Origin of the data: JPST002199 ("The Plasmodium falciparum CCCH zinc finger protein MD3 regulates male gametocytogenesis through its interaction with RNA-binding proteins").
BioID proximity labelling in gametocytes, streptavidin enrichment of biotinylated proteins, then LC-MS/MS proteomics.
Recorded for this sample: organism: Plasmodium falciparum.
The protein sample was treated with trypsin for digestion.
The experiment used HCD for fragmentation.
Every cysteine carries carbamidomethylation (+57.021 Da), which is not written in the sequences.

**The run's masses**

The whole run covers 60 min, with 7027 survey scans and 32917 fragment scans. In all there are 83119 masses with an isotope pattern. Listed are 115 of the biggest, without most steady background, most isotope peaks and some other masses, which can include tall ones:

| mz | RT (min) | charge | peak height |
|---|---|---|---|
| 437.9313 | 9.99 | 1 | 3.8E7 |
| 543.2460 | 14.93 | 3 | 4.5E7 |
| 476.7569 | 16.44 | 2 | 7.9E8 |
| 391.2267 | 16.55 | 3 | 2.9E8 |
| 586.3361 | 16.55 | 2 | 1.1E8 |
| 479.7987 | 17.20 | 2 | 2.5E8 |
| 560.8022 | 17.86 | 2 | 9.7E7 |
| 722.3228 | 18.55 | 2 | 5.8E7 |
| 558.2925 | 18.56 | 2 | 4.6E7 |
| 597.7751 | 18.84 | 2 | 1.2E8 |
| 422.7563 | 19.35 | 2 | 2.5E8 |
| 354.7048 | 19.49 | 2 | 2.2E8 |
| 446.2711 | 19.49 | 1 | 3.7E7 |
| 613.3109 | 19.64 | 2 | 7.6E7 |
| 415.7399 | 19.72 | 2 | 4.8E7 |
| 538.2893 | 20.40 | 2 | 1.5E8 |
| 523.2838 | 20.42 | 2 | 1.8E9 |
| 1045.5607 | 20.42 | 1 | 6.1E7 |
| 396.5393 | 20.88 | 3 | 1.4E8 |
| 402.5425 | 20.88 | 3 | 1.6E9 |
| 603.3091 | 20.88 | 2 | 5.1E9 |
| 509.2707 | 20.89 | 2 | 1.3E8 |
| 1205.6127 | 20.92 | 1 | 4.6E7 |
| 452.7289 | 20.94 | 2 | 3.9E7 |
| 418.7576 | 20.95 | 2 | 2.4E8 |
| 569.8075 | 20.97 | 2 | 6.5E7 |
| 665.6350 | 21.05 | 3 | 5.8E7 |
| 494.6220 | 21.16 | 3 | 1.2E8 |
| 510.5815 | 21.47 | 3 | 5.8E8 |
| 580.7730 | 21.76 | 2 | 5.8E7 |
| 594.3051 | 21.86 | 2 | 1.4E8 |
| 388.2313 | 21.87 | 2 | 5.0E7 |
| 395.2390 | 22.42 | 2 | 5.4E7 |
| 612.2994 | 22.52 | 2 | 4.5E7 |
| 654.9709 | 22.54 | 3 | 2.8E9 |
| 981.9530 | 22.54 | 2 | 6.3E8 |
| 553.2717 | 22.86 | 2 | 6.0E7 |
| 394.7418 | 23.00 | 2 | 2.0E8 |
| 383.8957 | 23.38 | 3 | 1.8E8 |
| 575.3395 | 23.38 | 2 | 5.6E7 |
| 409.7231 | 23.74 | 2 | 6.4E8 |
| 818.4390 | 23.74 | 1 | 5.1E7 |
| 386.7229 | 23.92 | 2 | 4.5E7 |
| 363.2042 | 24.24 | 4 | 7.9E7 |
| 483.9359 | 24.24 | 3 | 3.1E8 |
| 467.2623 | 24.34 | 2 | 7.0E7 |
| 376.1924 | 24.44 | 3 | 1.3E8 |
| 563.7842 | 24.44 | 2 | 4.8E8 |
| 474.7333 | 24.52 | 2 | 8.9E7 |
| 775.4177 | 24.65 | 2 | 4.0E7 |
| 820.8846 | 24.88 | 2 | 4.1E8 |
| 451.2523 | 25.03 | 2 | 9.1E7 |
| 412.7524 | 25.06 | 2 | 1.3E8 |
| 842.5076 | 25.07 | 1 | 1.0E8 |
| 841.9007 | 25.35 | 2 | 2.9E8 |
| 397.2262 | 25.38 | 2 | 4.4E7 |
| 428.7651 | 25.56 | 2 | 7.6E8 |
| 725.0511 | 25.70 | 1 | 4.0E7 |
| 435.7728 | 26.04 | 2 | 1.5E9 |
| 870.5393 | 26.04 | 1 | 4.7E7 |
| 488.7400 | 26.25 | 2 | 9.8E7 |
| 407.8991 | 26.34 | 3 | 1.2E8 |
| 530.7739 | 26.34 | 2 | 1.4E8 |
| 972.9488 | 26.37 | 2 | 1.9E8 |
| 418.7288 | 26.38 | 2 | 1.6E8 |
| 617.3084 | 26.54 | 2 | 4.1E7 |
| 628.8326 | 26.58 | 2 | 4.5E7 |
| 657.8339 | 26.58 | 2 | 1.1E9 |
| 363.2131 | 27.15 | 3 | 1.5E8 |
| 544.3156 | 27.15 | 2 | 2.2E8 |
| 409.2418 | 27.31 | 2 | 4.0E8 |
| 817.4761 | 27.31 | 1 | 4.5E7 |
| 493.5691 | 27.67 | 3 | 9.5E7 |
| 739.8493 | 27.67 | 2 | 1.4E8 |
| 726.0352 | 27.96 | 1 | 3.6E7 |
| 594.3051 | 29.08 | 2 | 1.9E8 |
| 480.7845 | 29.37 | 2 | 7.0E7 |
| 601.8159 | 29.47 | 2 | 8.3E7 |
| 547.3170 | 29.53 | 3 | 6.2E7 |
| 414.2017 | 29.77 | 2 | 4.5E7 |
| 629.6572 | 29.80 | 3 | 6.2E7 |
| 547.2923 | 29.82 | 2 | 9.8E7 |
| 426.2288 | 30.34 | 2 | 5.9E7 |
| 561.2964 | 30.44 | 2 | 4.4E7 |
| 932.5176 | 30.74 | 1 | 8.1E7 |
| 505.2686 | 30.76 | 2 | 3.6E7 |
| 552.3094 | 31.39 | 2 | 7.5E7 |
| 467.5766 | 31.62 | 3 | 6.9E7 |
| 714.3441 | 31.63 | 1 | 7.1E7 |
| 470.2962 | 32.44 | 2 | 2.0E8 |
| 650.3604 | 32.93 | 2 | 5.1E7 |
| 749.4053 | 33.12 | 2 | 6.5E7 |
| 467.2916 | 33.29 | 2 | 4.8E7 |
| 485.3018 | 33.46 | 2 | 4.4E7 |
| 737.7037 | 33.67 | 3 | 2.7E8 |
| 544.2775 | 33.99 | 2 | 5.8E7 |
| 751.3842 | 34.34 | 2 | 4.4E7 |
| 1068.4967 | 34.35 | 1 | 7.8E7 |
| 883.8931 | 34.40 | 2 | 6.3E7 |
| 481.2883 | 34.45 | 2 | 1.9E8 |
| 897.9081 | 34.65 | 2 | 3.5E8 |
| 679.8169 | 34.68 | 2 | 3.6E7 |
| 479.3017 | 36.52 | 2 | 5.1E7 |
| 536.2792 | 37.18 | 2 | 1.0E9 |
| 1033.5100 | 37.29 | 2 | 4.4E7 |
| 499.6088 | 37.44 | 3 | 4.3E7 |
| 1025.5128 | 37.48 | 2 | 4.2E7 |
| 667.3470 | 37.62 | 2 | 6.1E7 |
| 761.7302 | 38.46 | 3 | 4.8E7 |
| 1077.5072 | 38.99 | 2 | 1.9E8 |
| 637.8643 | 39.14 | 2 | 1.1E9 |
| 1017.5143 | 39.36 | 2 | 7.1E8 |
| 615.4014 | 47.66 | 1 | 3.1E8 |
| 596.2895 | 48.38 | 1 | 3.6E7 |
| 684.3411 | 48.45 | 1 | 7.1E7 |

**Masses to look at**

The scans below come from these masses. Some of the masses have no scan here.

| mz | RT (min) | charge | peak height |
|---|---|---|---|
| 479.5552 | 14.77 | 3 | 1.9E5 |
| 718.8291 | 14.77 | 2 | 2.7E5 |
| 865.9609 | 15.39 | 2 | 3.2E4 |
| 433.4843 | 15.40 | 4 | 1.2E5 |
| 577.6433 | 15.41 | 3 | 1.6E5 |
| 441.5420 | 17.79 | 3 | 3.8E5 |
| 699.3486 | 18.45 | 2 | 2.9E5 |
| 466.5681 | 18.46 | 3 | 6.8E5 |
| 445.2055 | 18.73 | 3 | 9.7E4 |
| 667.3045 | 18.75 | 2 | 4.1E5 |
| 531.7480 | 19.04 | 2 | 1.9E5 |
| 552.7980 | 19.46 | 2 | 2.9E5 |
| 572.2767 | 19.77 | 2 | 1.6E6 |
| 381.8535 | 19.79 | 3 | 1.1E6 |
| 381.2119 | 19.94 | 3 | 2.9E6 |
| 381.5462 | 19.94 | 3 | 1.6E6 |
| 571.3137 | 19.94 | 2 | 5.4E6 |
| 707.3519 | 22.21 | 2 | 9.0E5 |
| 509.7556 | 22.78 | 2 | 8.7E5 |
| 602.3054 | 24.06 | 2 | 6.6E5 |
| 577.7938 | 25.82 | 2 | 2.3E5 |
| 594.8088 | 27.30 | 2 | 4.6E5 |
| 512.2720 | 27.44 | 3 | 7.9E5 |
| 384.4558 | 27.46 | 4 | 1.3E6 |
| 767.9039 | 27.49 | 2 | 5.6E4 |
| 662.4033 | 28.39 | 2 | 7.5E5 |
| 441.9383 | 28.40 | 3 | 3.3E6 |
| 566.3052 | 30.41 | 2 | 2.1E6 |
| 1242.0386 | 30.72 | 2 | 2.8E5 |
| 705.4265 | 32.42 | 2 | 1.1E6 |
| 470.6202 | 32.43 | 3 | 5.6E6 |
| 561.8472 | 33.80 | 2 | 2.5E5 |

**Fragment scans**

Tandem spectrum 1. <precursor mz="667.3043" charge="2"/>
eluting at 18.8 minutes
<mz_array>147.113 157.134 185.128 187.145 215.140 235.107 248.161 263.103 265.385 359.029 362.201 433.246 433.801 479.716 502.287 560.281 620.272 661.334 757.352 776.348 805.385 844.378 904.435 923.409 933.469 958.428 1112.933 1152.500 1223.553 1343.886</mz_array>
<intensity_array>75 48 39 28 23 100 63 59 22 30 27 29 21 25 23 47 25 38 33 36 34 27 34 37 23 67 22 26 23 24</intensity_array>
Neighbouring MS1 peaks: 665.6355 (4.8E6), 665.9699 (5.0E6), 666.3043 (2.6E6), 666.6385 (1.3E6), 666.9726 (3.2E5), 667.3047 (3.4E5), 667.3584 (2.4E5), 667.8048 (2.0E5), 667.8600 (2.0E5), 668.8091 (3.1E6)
Proposed peptide: DFINSHENETK - confident
What each peak is: {"y1+": 147.113, "a2+": 235.107, "y2+": 248.161, "b2+": 263.103, "y8++": 479.716, "y6+": 757.352, "y7+": 844.378, "y8+": 958.428}

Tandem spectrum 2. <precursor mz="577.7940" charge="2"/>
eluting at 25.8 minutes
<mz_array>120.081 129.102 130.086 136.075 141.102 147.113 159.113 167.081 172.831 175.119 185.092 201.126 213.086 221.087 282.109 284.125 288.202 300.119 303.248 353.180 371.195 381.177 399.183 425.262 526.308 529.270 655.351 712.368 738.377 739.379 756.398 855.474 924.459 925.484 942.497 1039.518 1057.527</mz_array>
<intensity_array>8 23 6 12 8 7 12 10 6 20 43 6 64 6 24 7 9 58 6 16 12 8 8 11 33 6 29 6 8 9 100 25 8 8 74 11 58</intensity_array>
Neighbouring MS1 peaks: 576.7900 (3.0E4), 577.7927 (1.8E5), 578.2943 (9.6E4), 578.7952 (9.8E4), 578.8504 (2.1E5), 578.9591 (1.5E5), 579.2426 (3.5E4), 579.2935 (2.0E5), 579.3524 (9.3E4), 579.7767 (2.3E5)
Proposed peptide: PDSVTETHLR - confident
What each peak is: {"y1+": 175.119, "a2+": 185.092, "b2+": 213.086, "b3-H2O+": 282.109, "y2+": 288.202, "b3+": 300.119, "a4+": 371.195, "b4-H2O+": 381.177, "b4+": 399.183, "y3+": 425.262, "y4+": 526.308, "y9++": 529.270, "y5+": 655.351, "y6-NH3+": 739.379, "y6+": 756.398, "y7+": 855.474, "y8-NH3+": 925.484, "y8+": 942.497, "y9-H2O+": 1039.518, "y9+": 1057.527}

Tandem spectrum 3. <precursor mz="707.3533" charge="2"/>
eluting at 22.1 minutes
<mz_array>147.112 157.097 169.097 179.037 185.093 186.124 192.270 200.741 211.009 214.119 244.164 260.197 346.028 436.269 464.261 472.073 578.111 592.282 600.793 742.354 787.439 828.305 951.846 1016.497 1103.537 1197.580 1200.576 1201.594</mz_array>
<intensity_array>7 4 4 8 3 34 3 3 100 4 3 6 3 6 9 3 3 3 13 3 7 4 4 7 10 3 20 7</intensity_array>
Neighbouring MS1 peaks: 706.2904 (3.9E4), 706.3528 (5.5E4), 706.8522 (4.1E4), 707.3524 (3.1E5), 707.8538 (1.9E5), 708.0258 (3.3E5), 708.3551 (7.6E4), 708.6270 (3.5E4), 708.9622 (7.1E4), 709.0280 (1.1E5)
Proposed peptide: NVPSNDNNGELLK - confident
What each peak is: {"y1+": 147.112, "a2+": 186.124, "b2+": 214.119, "y2+": 260.197, "y11-NH3++": 592.282, "y11++": 600.793, "y7+": 787.439, "y9+": 1016.497, "y10+": 1103.537, "y11+": 1200.576}

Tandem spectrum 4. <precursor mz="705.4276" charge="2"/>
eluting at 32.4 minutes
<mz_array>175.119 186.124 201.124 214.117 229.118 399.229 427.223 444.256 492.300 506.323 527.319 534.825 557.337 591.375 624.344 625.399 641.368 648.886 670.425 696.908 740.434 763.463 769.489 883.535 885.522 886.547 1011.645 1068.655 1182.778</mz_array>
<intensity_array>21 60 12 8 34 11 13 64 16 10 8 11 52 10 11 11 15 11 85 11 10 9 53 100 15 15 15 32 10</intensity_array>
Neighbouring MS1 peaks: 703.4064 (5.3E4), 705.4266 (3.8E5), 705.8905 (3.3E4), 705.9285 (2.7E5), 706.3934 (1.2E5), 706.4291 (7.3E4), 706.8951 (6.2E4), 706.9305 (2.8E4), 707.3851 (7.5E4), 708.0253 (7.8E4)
Proposed peptide: LDIGKNVILPTAR - confident
What each peak is: {"y1+": 175.119, "internal GK": 186.124, "a2+": 201.124, "b2+": 229.118, "b4+": 399.229, "y4-NH3+": 427.223, "y4+": 444.256, "y9++": 506.323, "b5+": 527.319, "y10++": 534.825, "y5+": 557.337, "y11++": 591.375, "b6-NH3+": 624.344, "b6+": 641.368, "y12++": 648.886, "y6+": 670.425, "precursor-NH3++": 696.908, "b7+": 740.434, "y7+": 769.489, "y8+": 883.535, "y9+": 1011.645, "y10+": 1068.655}

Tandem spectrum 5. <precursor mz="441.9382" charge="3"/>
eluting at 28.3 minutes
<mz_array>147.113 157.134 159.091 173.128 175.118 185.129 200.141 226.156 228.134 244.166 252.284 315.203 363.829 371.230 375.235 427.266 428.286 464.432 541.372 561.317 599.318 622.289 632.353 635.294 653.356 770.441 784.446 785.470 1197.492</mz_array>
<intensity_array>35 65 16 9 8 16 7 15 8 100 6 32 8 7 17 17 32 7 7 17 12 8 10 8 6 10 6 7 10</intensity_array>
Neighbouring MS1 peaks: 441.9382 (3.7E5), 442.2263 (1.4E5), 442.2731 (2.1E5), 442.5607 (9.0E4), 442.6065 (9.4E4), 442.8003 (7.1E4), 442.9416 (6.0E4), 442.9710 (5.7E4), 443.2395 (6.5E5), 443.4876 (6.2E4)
Proposed peptide: AIKNINEIIAPK - confident
What each peak is: {"y1+": 147.113, "a2+": 157.134, "b2+": 185.129, "internal NI-CO": 200.141, "y2-H2O+": 226.156, "internal NI": 228.134, "y2+": 244.166, "y3+": 315.203, "b4+": 427.266, "y4+": 428.286, "y5+": 541.372}

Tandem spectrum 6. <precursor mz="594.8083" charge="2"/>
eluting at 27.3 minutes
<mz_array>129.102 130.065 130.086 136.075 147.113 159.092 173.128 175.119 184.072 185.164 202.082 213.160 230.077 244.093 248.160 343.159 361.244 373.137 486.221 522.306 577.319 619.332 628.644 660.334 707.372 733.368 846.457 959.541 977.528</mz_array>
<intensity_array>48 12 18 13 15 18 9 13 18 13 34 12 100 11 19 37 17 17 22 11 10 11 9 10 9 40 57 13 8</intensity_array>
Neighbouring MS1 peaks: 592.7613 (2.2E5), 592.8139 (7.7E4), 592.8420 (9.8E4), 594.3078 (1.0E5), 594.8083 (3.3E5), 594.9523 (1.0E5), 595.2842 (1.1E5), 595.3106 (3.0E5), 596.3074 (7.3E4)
Proposed peptide: NDILNEEITK - confident
What each peak is: {"y1-H2O+": 129.102, "y1-NH3+": 130.086, "y1+": 147.113, "a2+": 202.082, "b2+": 230.077, "internal NE": 244.093, "y2+": 248.160, "b3+": 343.159, "y3+": 361.244, "internal NEE": 373.137, "internal LNEE": 486.221, "y5+": 619.332, "y6+": 733.368, "y7+": 846.457, "y8+": 959.541}

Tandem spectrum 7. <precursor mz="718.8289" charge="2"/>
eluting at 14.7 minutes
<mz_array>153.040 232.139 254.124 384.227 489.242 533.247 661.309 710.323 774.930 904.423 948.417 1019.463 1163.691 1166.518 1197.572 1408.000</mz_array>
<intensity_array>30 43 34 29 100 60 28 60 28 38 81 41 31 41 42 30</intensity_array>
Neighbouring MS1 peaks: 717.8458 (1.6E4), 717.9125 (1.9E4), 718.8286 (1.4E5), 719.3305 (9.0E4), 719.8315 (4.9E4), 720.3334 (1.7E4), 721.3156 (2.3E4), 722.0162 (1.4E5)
Proposed peptide: NRFDQTADQEGR - fairly confident
What each peak is: {"y2+": 232.139, "b2-NH3+": 254.124, "y4+": 489.242, "b4+": 533.247, "b5+": 661.309, "precursor-NH3++": 710.323, "y8+": 904.423, "b8+": 948.417, "y10+": 1166.518}

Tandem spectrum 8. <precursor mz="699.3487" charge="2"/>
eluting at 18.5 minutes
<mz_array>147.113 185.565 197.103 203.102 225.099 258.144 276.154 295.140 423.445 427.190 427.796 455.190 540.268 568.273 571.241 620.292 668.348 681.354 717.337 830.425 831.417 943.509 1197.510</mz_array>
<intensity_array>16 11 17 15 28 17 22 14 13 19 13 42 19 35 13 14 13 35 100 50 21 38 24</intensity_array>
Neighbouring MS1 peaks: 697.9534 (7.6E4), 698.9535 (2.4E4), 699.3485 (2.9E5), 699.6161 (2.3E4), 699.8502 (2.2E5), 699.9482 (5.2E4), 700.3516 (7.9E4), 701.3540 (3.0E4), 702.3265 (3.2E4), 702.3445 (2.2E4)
Proposed peptide: TESHILPSQEEK - confident
What each peak is: {"y1+": 147.113, "internal SH-CO": 197.103, "a2+": 203.102, "internal SH": 225.099, "y2-H2O+": 258.144, "y2+": 276.154, "a4+": 427.190, "b4+": 455.190, "b5+": 568.273, "y5+": 620.292, "b6+": 681.354, "y6+": 717.337, "y7+": 830.425, "y8+": 943.509}

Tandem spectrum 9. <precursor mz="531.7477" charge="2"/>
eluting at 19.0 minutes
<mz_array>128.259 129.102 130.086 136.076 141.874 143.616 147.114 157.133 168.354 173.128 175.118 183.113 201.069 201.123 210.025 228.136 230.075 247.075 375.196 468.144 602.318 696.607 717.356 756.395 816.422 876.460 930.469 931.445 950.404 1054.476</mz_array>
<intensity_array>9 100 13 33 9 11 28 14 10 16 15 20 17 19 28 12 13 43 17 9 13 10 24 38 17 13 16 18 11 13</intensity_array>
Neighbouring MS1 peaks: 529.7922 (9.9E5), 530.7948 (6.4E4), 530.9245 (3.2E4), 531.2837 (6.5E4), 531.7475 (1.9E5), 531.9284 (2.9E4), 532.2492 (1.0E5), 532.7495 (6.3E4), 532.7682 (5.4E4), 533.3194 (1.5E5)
Proposed peptide: MDVDNINNK - confident
What each peak is: {"y1-H2O+": 129.102, "y1-NH3+": 130.086, "y1+": 147.114, "b2+": 247.075, "y3+": 375.196, "y5+": 602.318, "y6+": 717.356, "y7+": 816.422, "y8+": 931.445}

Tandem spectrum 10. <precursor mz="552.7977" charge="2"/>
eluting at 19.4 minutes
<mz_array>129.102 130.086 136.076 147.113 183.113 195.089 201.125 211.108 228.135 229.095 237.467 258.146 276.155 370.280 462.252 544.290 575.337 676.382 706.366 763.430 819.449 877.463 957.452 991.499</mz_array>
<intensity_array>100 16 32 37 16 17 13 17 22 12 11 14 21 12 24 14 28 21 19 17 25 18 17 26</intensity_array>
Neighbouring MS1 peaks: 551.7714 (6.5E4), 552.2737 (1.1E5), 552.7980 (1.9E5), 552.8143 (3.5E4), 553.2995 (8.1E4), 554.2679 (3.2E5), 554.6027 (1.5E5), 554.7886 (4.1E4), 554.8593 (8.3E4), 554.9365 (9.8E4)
Proposed peptide: INNSTISVEK - confident
What each peak is: {"y1-H2O+": 129.102, "y1-NH3+": 130.086, "y1+": 147.113, "internal IS-H2O": 183.113, "internal IS": 201.125, "b2-NH3+": 211.108, "b2+": 228.135, "internal NN": 229.095, "y2-H2O+": 258.146, "y2+": 276.155, "y4+": 462.252, "precursor-NH3++": 544.290, "y5+": 575.337, "y6+": 676.382, "y7+": 763.430, "y8+": 877.463, "y9+": 991.499}

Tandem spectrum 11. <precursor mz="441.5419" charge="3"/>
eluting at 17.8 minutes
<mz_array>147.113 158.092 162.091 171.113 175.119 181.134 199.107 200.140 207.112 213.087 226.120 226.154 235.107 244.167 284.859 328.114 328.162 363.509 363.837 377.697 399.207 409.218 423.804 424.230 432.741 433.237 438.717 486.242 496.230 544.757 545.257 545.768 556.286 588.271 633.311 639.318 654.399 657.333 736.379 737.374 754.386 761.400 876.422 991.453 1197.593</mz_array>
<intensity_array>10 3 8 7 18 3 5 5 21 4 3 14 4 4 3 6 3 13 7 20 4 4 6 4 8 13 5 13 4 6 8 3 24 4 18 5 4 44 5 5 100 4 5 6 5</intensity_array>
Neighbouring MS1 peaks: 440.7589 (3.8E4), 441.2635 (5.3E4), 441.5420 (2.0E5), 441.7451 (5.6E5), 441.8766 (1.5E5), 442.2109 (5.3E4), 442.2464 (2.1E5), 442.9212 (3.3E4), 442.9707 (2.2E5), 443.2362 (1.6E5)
Proposed peptide: FSPDDKFSSHR - confident
What each peak is: {"y1-NH3+": 158.092, "y1+": 175.119, "a2+": 207.112, "b2+": 235.107, "internal PDD": 328.114, "y9+++": 363.509, "y3+": 399.207, "y7++": 438.717, "y4+": 486.242, "y8++": 496.230, "y9++": 544.757, "y9++ isotope": 545.257, "y10++": 588.271, "y5+": 633.311, "y6+": 761.400, "y7+": 876.422, "y8+": 991.453}
Another precursor seems to contribute: KPTFYAR [z=2] - b2+ 226.154, y3+ 409.218, y4+ 556.286, y5+ 657.333, y6+ 754.386

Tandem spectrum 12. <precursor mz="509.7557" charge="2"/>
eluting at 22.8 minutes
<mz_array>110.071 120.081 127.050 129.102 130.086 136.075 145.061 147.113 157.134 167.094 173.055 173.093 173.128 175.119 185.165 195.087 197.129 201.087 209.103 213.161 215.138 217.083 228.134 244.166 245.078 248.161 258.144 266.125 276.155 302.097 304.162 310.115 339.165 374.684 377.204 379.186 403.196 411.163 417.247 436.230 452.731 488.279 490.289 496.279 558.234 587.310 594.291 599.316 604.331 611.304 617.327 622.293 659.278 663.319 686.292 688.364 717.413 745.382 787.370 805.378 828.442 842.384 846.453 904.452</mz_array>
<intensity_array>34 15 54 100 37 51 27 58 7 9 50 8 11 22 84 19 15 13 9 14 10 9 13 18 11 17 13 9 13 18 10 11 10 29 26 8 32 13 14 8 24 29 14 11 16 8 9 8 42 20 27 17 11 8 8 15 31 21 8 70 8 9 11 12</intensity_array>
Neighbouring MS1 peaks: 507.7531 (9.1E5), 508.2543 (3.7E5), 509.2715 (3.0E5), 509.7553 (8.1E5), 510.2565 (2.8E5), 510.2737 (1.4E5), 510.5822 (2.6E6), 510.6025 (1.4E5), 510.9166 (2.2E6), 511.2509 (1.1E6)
Proposed peptide: GDELNLTEK - confident
What each peak is: {"y1-H2O+": 129.102, "y1-NH3+": 130.086, "a2+": 145.061, "y1+": 147.113, "b2+": 173.055, "y2-H2O+": 258.144, "y2+": 276.155, "b3+": 302.097, "y3+": 377.204, "y4+": 490.289, "y5-NH3+": 587.310, "y5+": 604.331, "y6+": 717.413, "y7-H2O+": 828.442, "y7+": 846.453}

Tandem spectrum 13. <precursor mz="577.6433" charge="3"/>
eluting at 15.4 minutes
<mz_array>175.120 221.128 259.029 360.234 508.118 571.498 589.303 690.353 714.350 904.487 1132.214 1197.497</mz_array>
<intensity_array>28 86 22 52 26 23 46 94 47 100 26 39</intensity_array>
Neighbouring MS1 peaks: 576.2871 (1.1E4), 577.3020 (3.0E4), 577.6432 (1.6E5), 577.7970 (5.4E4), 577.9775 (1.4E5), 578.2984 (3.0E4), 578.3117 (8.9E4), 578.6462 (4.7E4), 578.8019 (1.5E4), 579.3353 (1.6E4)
Proposed peptide: GTGKQNQITITNDKGR - fairly confident
What each peak is: {"y1+": 175.120, "y3+": 360.234, "y5+": 589.303, "y6+": 690.353, "b7+": 714.350, "y8+": 904.487}

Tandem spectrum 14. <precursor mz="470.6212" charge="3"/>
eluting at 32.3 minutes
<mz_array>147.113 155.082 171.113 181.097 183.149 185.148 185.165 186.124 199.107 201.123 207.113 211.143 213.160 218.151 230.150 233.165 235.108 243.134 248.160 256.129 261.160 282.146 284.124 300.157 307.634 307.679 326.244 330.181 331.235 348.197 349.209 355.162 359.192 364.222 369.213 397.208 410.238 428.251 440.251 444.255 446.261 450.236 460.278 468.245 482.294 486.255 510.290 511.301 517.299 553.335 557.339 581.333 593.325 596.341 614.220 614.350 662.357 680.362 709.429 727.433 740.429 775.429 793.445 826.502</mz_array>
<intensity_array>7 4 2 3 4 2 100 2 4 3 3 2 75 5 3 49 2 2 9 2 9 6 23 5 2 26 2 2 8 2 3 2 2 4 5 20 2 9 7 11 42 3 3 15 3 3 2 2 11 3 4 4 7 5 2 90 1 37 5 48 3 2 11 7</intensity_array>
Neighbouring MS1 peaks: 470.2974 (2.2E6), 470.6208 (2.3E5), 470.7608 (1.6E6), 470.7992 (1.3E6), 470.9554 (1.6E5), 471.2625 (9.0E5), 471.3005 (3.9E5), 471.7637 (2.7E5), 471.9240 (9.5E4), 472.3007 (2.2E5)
Same neutral mass as scan 4, at another charge and at about the same time. Shared peaks include that scan's b7+, y4+ and y5+.
Proposed peptide: LDIGKNVILPTAR - fairly confident
What each peak is: {"a2+": 201.123, "y3-NH3+": 330.181, "y4+": 444.255, "b5-NH3+": 510.290, "y5+": 557.339, "b7+": 740.429}
Another precursor seems to contribute: LVLPGELAK [z=2] - y1+ 147.113, b2+ 213.160, y2+ 218.151, b3+ 326.244, y3+ 331.235, y4+ 460.278, y5+ 517.299, y6+ 614.350, y7+ 727.433, y8+ 826.502

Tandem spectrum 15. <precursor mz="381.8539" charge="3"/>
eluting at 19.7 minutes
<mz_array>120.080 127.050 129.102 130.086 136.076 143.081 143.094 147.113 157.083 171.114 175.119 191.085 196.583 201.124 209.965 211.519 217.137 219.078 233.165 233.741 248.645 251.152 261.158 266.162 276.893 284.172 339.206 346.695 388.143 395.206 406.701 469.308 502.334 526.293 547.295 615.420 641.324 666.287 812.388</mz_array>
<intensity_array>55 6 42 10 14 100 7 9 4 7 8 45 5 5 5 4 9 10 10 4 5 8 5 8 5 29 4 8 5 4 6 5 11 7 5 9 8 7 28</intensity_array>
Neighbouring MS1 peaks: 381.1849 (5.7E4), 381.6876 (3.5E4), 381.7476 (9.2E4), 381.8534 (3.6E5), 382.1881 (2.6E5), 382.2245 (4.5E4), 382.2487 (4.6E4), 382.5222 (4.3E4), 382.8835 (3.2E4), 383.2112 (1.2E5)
Proposed peptide: SMIGNDELHK - confident
What each peak is: {"y1-H2O+": 129.102, "y1-NH3+": 130.086, "y1+": 147.113, "a2+": 191.085, "b2+": 219.078, "y2-H2O+": 266.162, "y2+": 284.172, "y7++": 406.701, "y4+": 526.293, "y5+": 641.324, "y7+": 812.388}

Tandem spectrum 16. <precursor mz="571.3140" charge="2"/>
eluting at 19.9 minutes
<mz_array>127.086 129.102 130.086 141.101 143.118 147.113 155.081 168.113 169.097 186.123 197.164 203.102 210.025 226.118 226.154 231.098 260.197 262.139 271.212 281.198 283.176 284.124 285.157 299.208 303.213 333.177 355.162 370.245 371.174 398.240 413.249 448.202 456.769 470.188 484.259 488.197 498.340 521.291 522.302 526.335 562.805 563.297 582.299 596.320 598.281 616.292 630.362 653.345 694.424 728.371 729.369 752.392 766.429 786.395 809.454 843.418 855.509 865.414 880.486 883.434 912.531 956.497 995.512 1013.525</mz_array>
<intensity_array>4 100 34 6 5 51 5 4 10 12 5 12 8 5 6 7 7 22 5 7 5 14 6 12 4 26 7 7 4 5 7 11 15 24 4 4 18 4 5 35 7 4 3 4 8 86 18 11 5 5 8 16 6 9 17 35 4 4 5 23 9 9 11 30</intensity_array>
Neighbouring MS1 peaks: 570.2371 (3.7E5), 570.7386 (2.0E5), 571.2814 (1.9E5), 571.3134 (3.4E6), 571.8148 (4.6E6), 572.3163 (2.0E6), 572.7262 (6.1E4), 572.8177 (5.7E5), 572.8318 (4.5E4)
Proposed peptide: KGIGGIPADADK - confident
What each peak is: {"y1-H2O+": 129.102, "y1-NH3+": 130.086, "y1+": 147.113, "b2-H2O+": 168.113, "b2-NH3+": 169.097, "b2+": 186.123, "y2+": 262.139, "a3+": 271.212, "b3-H2O+": 281.198, "internal PAD": 284.124, "internal GIGG": 285.157, "b3+": 299.208, "y3+": 333.177, "internal PADA": 355.162, "b5+": 413.249, "y4+": 448.202, "internal PADAD": 470.188, "a6+": 498.340, "b6+": 526.335, "precursor-NH3++": 562.805, "y6-H2O+": 598.281, "y6+": 616.292, "b8+": 694.424, "y7+": 729.369, "y8+": 786.395, "b9+": 809.454, "y9+": 843.418, "b10+": 880.486, "y10+": 956.497, "b11+": 995.512, "y11+": 1013.525}

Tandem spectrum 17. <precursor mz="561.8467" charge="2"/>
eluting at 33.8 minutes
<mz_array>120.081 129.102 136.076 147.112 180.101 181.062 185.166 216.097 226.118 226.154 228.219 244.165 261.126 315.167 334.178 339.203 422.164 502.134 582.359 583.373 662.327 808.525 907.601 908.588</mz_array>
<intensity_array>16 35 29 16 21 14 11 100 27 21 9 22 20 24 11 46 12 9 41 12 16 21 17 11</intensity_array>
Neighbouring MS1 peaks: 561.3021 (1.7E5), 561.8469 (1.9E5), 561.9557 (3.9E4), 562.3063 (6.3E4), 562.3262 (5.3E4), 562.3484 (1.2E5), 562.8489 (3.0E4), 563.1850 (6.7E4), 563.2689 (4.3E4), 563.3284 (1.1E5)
Proposed peptide: SQVILPQIPK - confident
What each peak is: {"y1-H2O+": 129.102, "y1+": 147.112, "b2+": 216.097, "internal PQ": 226.118, "y2-H2O+": 226.154, "y2+": 244.165, "b3+": 315.167, "internal LPQ": 339.203, "y5+": 582.359, "y7+": 808.525, "y8+": 907.601}

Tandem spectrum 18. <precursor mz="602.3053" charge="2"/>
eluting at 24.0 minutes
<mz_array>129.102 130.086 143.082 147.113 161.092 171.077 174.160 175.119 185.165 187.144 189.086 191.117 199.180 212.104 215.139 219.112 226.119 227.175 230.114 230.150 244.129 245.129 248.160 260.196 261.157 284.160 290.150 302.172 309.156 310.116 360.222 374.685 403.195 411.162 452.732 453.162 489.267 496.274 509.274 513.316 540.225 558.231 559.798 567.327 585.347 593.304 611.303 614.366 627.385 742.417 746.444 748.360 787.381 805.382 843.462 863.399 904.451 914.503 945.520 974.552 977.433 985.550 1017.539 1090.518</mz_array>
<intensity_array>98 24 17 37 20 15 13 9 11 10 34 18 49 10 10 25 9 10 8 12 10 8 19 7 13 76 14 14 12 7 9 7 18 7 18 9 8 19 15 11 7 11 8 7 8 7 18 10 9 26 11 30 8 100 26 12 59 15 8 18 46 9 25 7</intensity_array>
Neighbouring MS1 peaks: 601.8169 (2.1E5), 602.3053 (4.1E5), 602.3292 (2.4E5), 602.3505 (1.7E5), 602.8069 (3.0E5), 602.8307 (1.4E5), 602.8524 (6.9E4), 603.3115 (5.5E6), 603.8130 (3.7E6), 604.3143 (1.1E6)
Proposed peptide: IINDMNNELK - confident
What each peak is: {"y1-H2O+": 129.102, "y1-NH3+": 130.086, "y1+": 147.113, "a2+": 199.180, "b2+": 227.175, "y2+": 260.196, "y6++": 374.685, "precursor-H2O++": 593.304, "y6+": 748.360, "y7+": 863.399, "y8+": 977.433, "y9+": 1090.518}

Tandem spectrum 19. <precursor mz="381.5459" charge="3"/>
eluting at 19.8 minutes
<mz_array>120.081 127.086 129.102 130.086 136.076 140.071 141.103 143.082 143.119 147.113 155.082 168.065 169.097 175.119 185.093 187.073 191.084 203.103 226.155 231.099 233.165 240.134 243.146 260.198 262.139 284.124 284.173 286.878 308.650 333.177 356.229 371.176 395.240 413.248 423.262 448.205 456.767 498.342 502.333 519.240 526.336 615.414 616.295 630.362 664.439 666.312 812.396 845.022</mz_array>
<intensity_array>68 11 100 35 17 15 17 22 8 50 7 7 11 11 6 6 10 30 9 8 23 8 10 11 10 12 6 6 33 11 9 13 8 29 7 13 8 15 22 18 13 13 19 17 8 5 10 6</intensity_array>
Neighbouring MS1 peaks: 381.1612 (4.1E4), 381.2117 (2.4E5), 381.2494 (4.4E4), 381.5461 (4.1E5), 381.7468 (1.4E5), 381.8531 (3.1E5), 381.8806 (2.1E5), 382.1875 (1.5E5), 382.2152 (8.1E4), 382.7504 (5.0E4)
Proposed peptide: KGIGGIPADADK selected as M+1 - confident
What each peak is: {"y1-H2O+": 129.102, "y1-NH3+": 130.086, "b3-H2O++": 141.103, "y1+": 147.113, "b2-NH3+": 169.097, "y2+": 262.139, "internal PAD": 284.124, "y6++": 308.650, "y3+": 333.177, "b4+": 356.229, "b5-H2O+": 395.240, "b5+": 413.248, "y4+": 448.205, "a6+": 498.342, "y5+": 519.240, "b6+": 526.336, "y6+": 616.295}

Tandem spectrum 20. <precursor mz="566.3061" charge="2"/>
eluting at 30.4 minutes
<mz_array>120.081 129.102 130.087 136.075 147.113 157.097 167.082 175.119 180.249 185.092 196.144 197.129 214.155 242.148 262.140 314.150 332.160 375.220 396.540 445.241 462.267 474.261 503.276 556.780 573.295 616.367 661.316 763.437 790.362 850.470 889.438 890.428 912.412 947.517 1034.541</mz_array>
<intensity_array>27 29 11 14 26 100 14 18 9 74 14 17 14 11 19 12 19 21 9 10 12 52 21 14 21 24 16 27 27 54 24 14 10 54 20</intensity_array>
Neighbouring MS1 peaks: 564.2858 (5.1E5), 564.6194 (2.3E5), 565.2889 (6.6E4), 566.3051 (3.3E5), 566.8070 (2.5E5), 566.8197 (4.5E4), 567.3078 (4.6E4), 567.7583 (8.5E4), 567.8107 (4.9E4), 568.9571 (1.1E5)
Proposed peptide: PSPSFIQIDK - confident
What each peak is: {"F immonium": 120.081, "y1-H2O+": 129.102, "y1-NH3+": 130.087, "y1+": 147.113, "a2+": 157.097, "b2-H2O+": 167.082, "b2+": 185.092, "internal IQ-CO": 214.155, "internal IQ": 242.148, "y2+": 262.140, "internal PSF-H2O": 314.150, "internal PSF": 332.160, "y3+": 375.220, "internal PSFI": 445.241, "y8++": 474.261, "y4+": 503.276, "y5+": 616.367, "y6+": 763.437, "y7+": 850.470, "y8+": 947.517, "y9+": 1034.541}

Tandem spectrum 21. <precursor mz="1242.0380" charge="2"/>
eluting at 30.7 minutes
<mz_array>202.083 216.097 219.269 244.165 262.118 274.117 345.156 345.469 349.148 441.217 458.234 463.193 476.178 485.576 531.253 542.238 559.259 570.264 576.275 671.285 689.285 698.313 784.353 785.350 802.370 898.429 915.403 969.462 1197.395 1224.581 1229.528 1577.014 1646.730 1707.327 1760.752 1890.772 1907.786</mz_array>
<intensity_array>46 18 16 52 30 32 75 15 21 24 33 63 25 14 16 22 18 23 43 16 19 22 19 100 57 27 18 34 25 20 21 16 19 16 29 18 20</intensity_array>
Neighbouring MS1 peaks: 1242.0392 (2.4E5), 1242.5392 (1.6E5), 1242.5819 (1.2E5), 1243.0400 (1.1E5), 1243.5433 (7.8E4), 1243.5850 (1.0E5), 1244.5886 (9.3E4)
Proposed peptide: SNFNIFDSNNTDQNNEQEQPK - fairly confident
What each peak is: {"b2+": 202.083, "y2+": 244.165, "b3+": 349.148, "b4+": 463.193, "b5-NH3+": 559.259, "b5+": 576.275, "y10+": 1229.528, "y15+": 1760.752, "y16-NH3+": 1890.772, "y16+": 1907.786}

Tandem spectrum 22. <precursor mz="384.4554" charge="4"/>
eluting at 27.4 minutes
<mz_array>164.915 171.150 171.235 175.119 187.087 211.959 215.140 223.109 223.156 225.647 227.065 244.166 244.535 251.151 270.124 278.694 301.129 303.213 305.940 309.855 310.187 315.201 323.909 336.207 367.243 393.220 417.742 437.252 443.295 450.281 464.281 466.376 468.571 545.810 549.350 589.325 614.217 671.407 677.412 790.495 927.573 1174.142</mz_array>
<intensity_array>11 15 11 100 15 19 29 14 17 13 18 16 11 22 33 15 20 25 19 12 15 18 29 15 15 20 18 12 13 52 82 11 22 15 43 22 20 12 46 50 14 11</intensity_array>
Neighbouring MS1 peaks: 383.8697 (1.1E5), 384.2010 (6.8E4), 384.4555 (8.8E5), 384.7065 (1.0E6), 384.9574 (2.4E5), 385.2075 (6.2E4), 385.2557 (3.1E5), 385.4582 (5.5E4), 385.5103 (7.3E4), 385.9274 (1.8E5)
Proposed peptide: LEDSYHLQVFKR - confident
What each peak is: {"y1+": 175.119, "a2+": 215.140, "internal HL-CO": 223.156, "y3++": 225.647, "internal HL": 251.151, "internal YH": 301.129, "y2+": 303.213, "y7+++": 309.855, "y9+++": 393.220, "y3+": 450.281, "y7++": 464.281, "y8++": 545.810, "y4+": 549.350, "y9++": 589.325, "y5+": 677.412, "y6+": 790.495}

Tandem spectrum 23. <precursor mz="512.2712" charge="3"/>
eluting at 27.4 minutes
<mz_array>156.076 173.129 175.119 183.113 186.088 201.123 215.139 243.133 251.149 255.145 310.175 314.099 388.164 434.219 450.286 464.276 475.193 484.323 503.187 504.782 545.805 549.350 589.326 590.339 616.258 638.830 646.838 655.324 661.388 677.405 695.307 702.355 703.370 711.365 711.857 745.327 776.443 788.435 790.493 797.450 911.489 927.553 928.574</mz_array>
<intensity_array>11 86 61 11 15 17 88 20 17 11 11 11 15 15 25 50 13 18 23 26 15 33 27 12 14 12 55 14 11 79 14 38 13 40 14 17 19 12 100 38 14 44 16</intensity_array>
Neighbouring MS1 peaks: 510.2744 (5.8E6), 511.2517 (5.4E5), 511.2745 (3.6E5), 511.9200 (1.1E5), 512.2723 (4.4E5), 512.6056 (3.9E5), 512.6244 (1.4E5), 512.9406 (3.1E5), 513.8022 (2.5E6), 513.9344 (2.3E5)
Same neutral mass as scan 22, at another charge and at about the same time. Recurring here: scan 22's y1+, y3+, y4+, y5+, y6+, y7++, y8++ and y9++.
Proposed peptide: LEDSYHLQVFKR - confident
What each peak is: {"y1+": 175.119, "a2+": 215.139, "b2+": 243.133, "internal HL": 251.149, "internal SYH": 388.164, "y3+": 450.286, "y7++": 464.276, "internal DSYH": 503.187, "y8++": 545.805, "y4+": 549.350, "y9++": 589.326, "y10++": 646.838, "y5+": 677.405, "y11-H2O++": 702.355, "y11++": 711.365, "b6+": 745.327, "y6+": 790.493, "y7+": 927.553}

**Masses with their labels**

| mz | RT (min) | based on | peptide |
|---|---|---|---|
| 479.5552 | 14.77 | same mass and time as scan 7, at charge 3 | NRFDQTADQEGR |
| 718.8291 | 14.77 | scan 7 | NRFDQTADQEGR |
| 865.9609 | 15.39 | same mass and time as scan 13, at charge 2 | GTGKQNQITITNDKGR |
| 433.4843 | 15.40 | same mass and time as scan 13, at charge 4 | GTGKQNQITITNDKGR |
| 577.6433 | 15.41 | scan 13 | GTGKQNQITITNDKGR |
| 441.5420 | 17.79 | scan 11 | FSPDDKFSSHR |
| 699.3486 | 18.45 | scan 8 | TESHILPSQEEK |
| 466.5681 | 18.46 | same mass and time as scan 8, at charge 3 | TESHILPSQEEK |
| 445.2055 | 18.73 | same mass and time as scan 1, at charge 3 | DFINSHENETK |
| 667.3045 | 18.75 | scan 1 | DFINSHENETK |
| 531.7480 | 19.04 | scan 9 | MDVDNINNK |
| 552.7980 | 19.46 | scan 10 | INNSTISVEK |
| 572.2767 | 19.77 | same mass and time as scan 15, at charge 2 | SMIGNDELHK |
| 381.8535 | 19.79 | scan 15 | SMIGNDELHK |
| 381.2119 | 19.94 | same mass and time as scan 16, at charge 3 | KGIGGIPADADK |
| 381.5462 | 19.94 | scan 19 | KGIGGIPADADK selected as M+1 |
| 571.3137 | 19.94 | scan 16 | KGIGGIPADADK |
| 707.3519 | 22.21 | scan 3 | NVPSNDNNGELLK |
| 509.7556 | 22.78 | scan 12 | GDELNLTEK |
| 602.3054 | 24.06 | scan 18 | IINDMNNELK |
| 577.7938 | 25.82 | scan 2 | PDSVTETHLR |
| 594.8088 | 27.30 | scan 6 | NDILNEEITK |
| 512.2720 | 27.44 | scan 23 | LEDSYHLQVFKR |
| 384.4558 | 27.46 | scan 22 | LEDSYHLQVFKR |
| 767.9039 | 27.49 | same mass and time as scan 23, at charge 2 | LEDSYHLQVFKR |
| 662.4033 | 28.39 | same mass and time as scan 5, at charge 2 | AIKNINEIIAPK |
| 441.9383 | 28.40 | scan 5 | AIKNINEIIAPK |
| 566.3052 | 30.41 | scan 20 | PSPSFIQIDK |
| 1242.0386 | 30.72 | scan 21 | SNFNIFDSNNTDQNNEQEQPK |
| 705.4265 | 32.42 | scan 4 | LDIGKNVILPTAR |
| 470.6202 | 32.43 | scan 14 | LDIGKNVILPTAR |
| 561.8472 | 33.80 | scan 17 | SQVILPQIPK |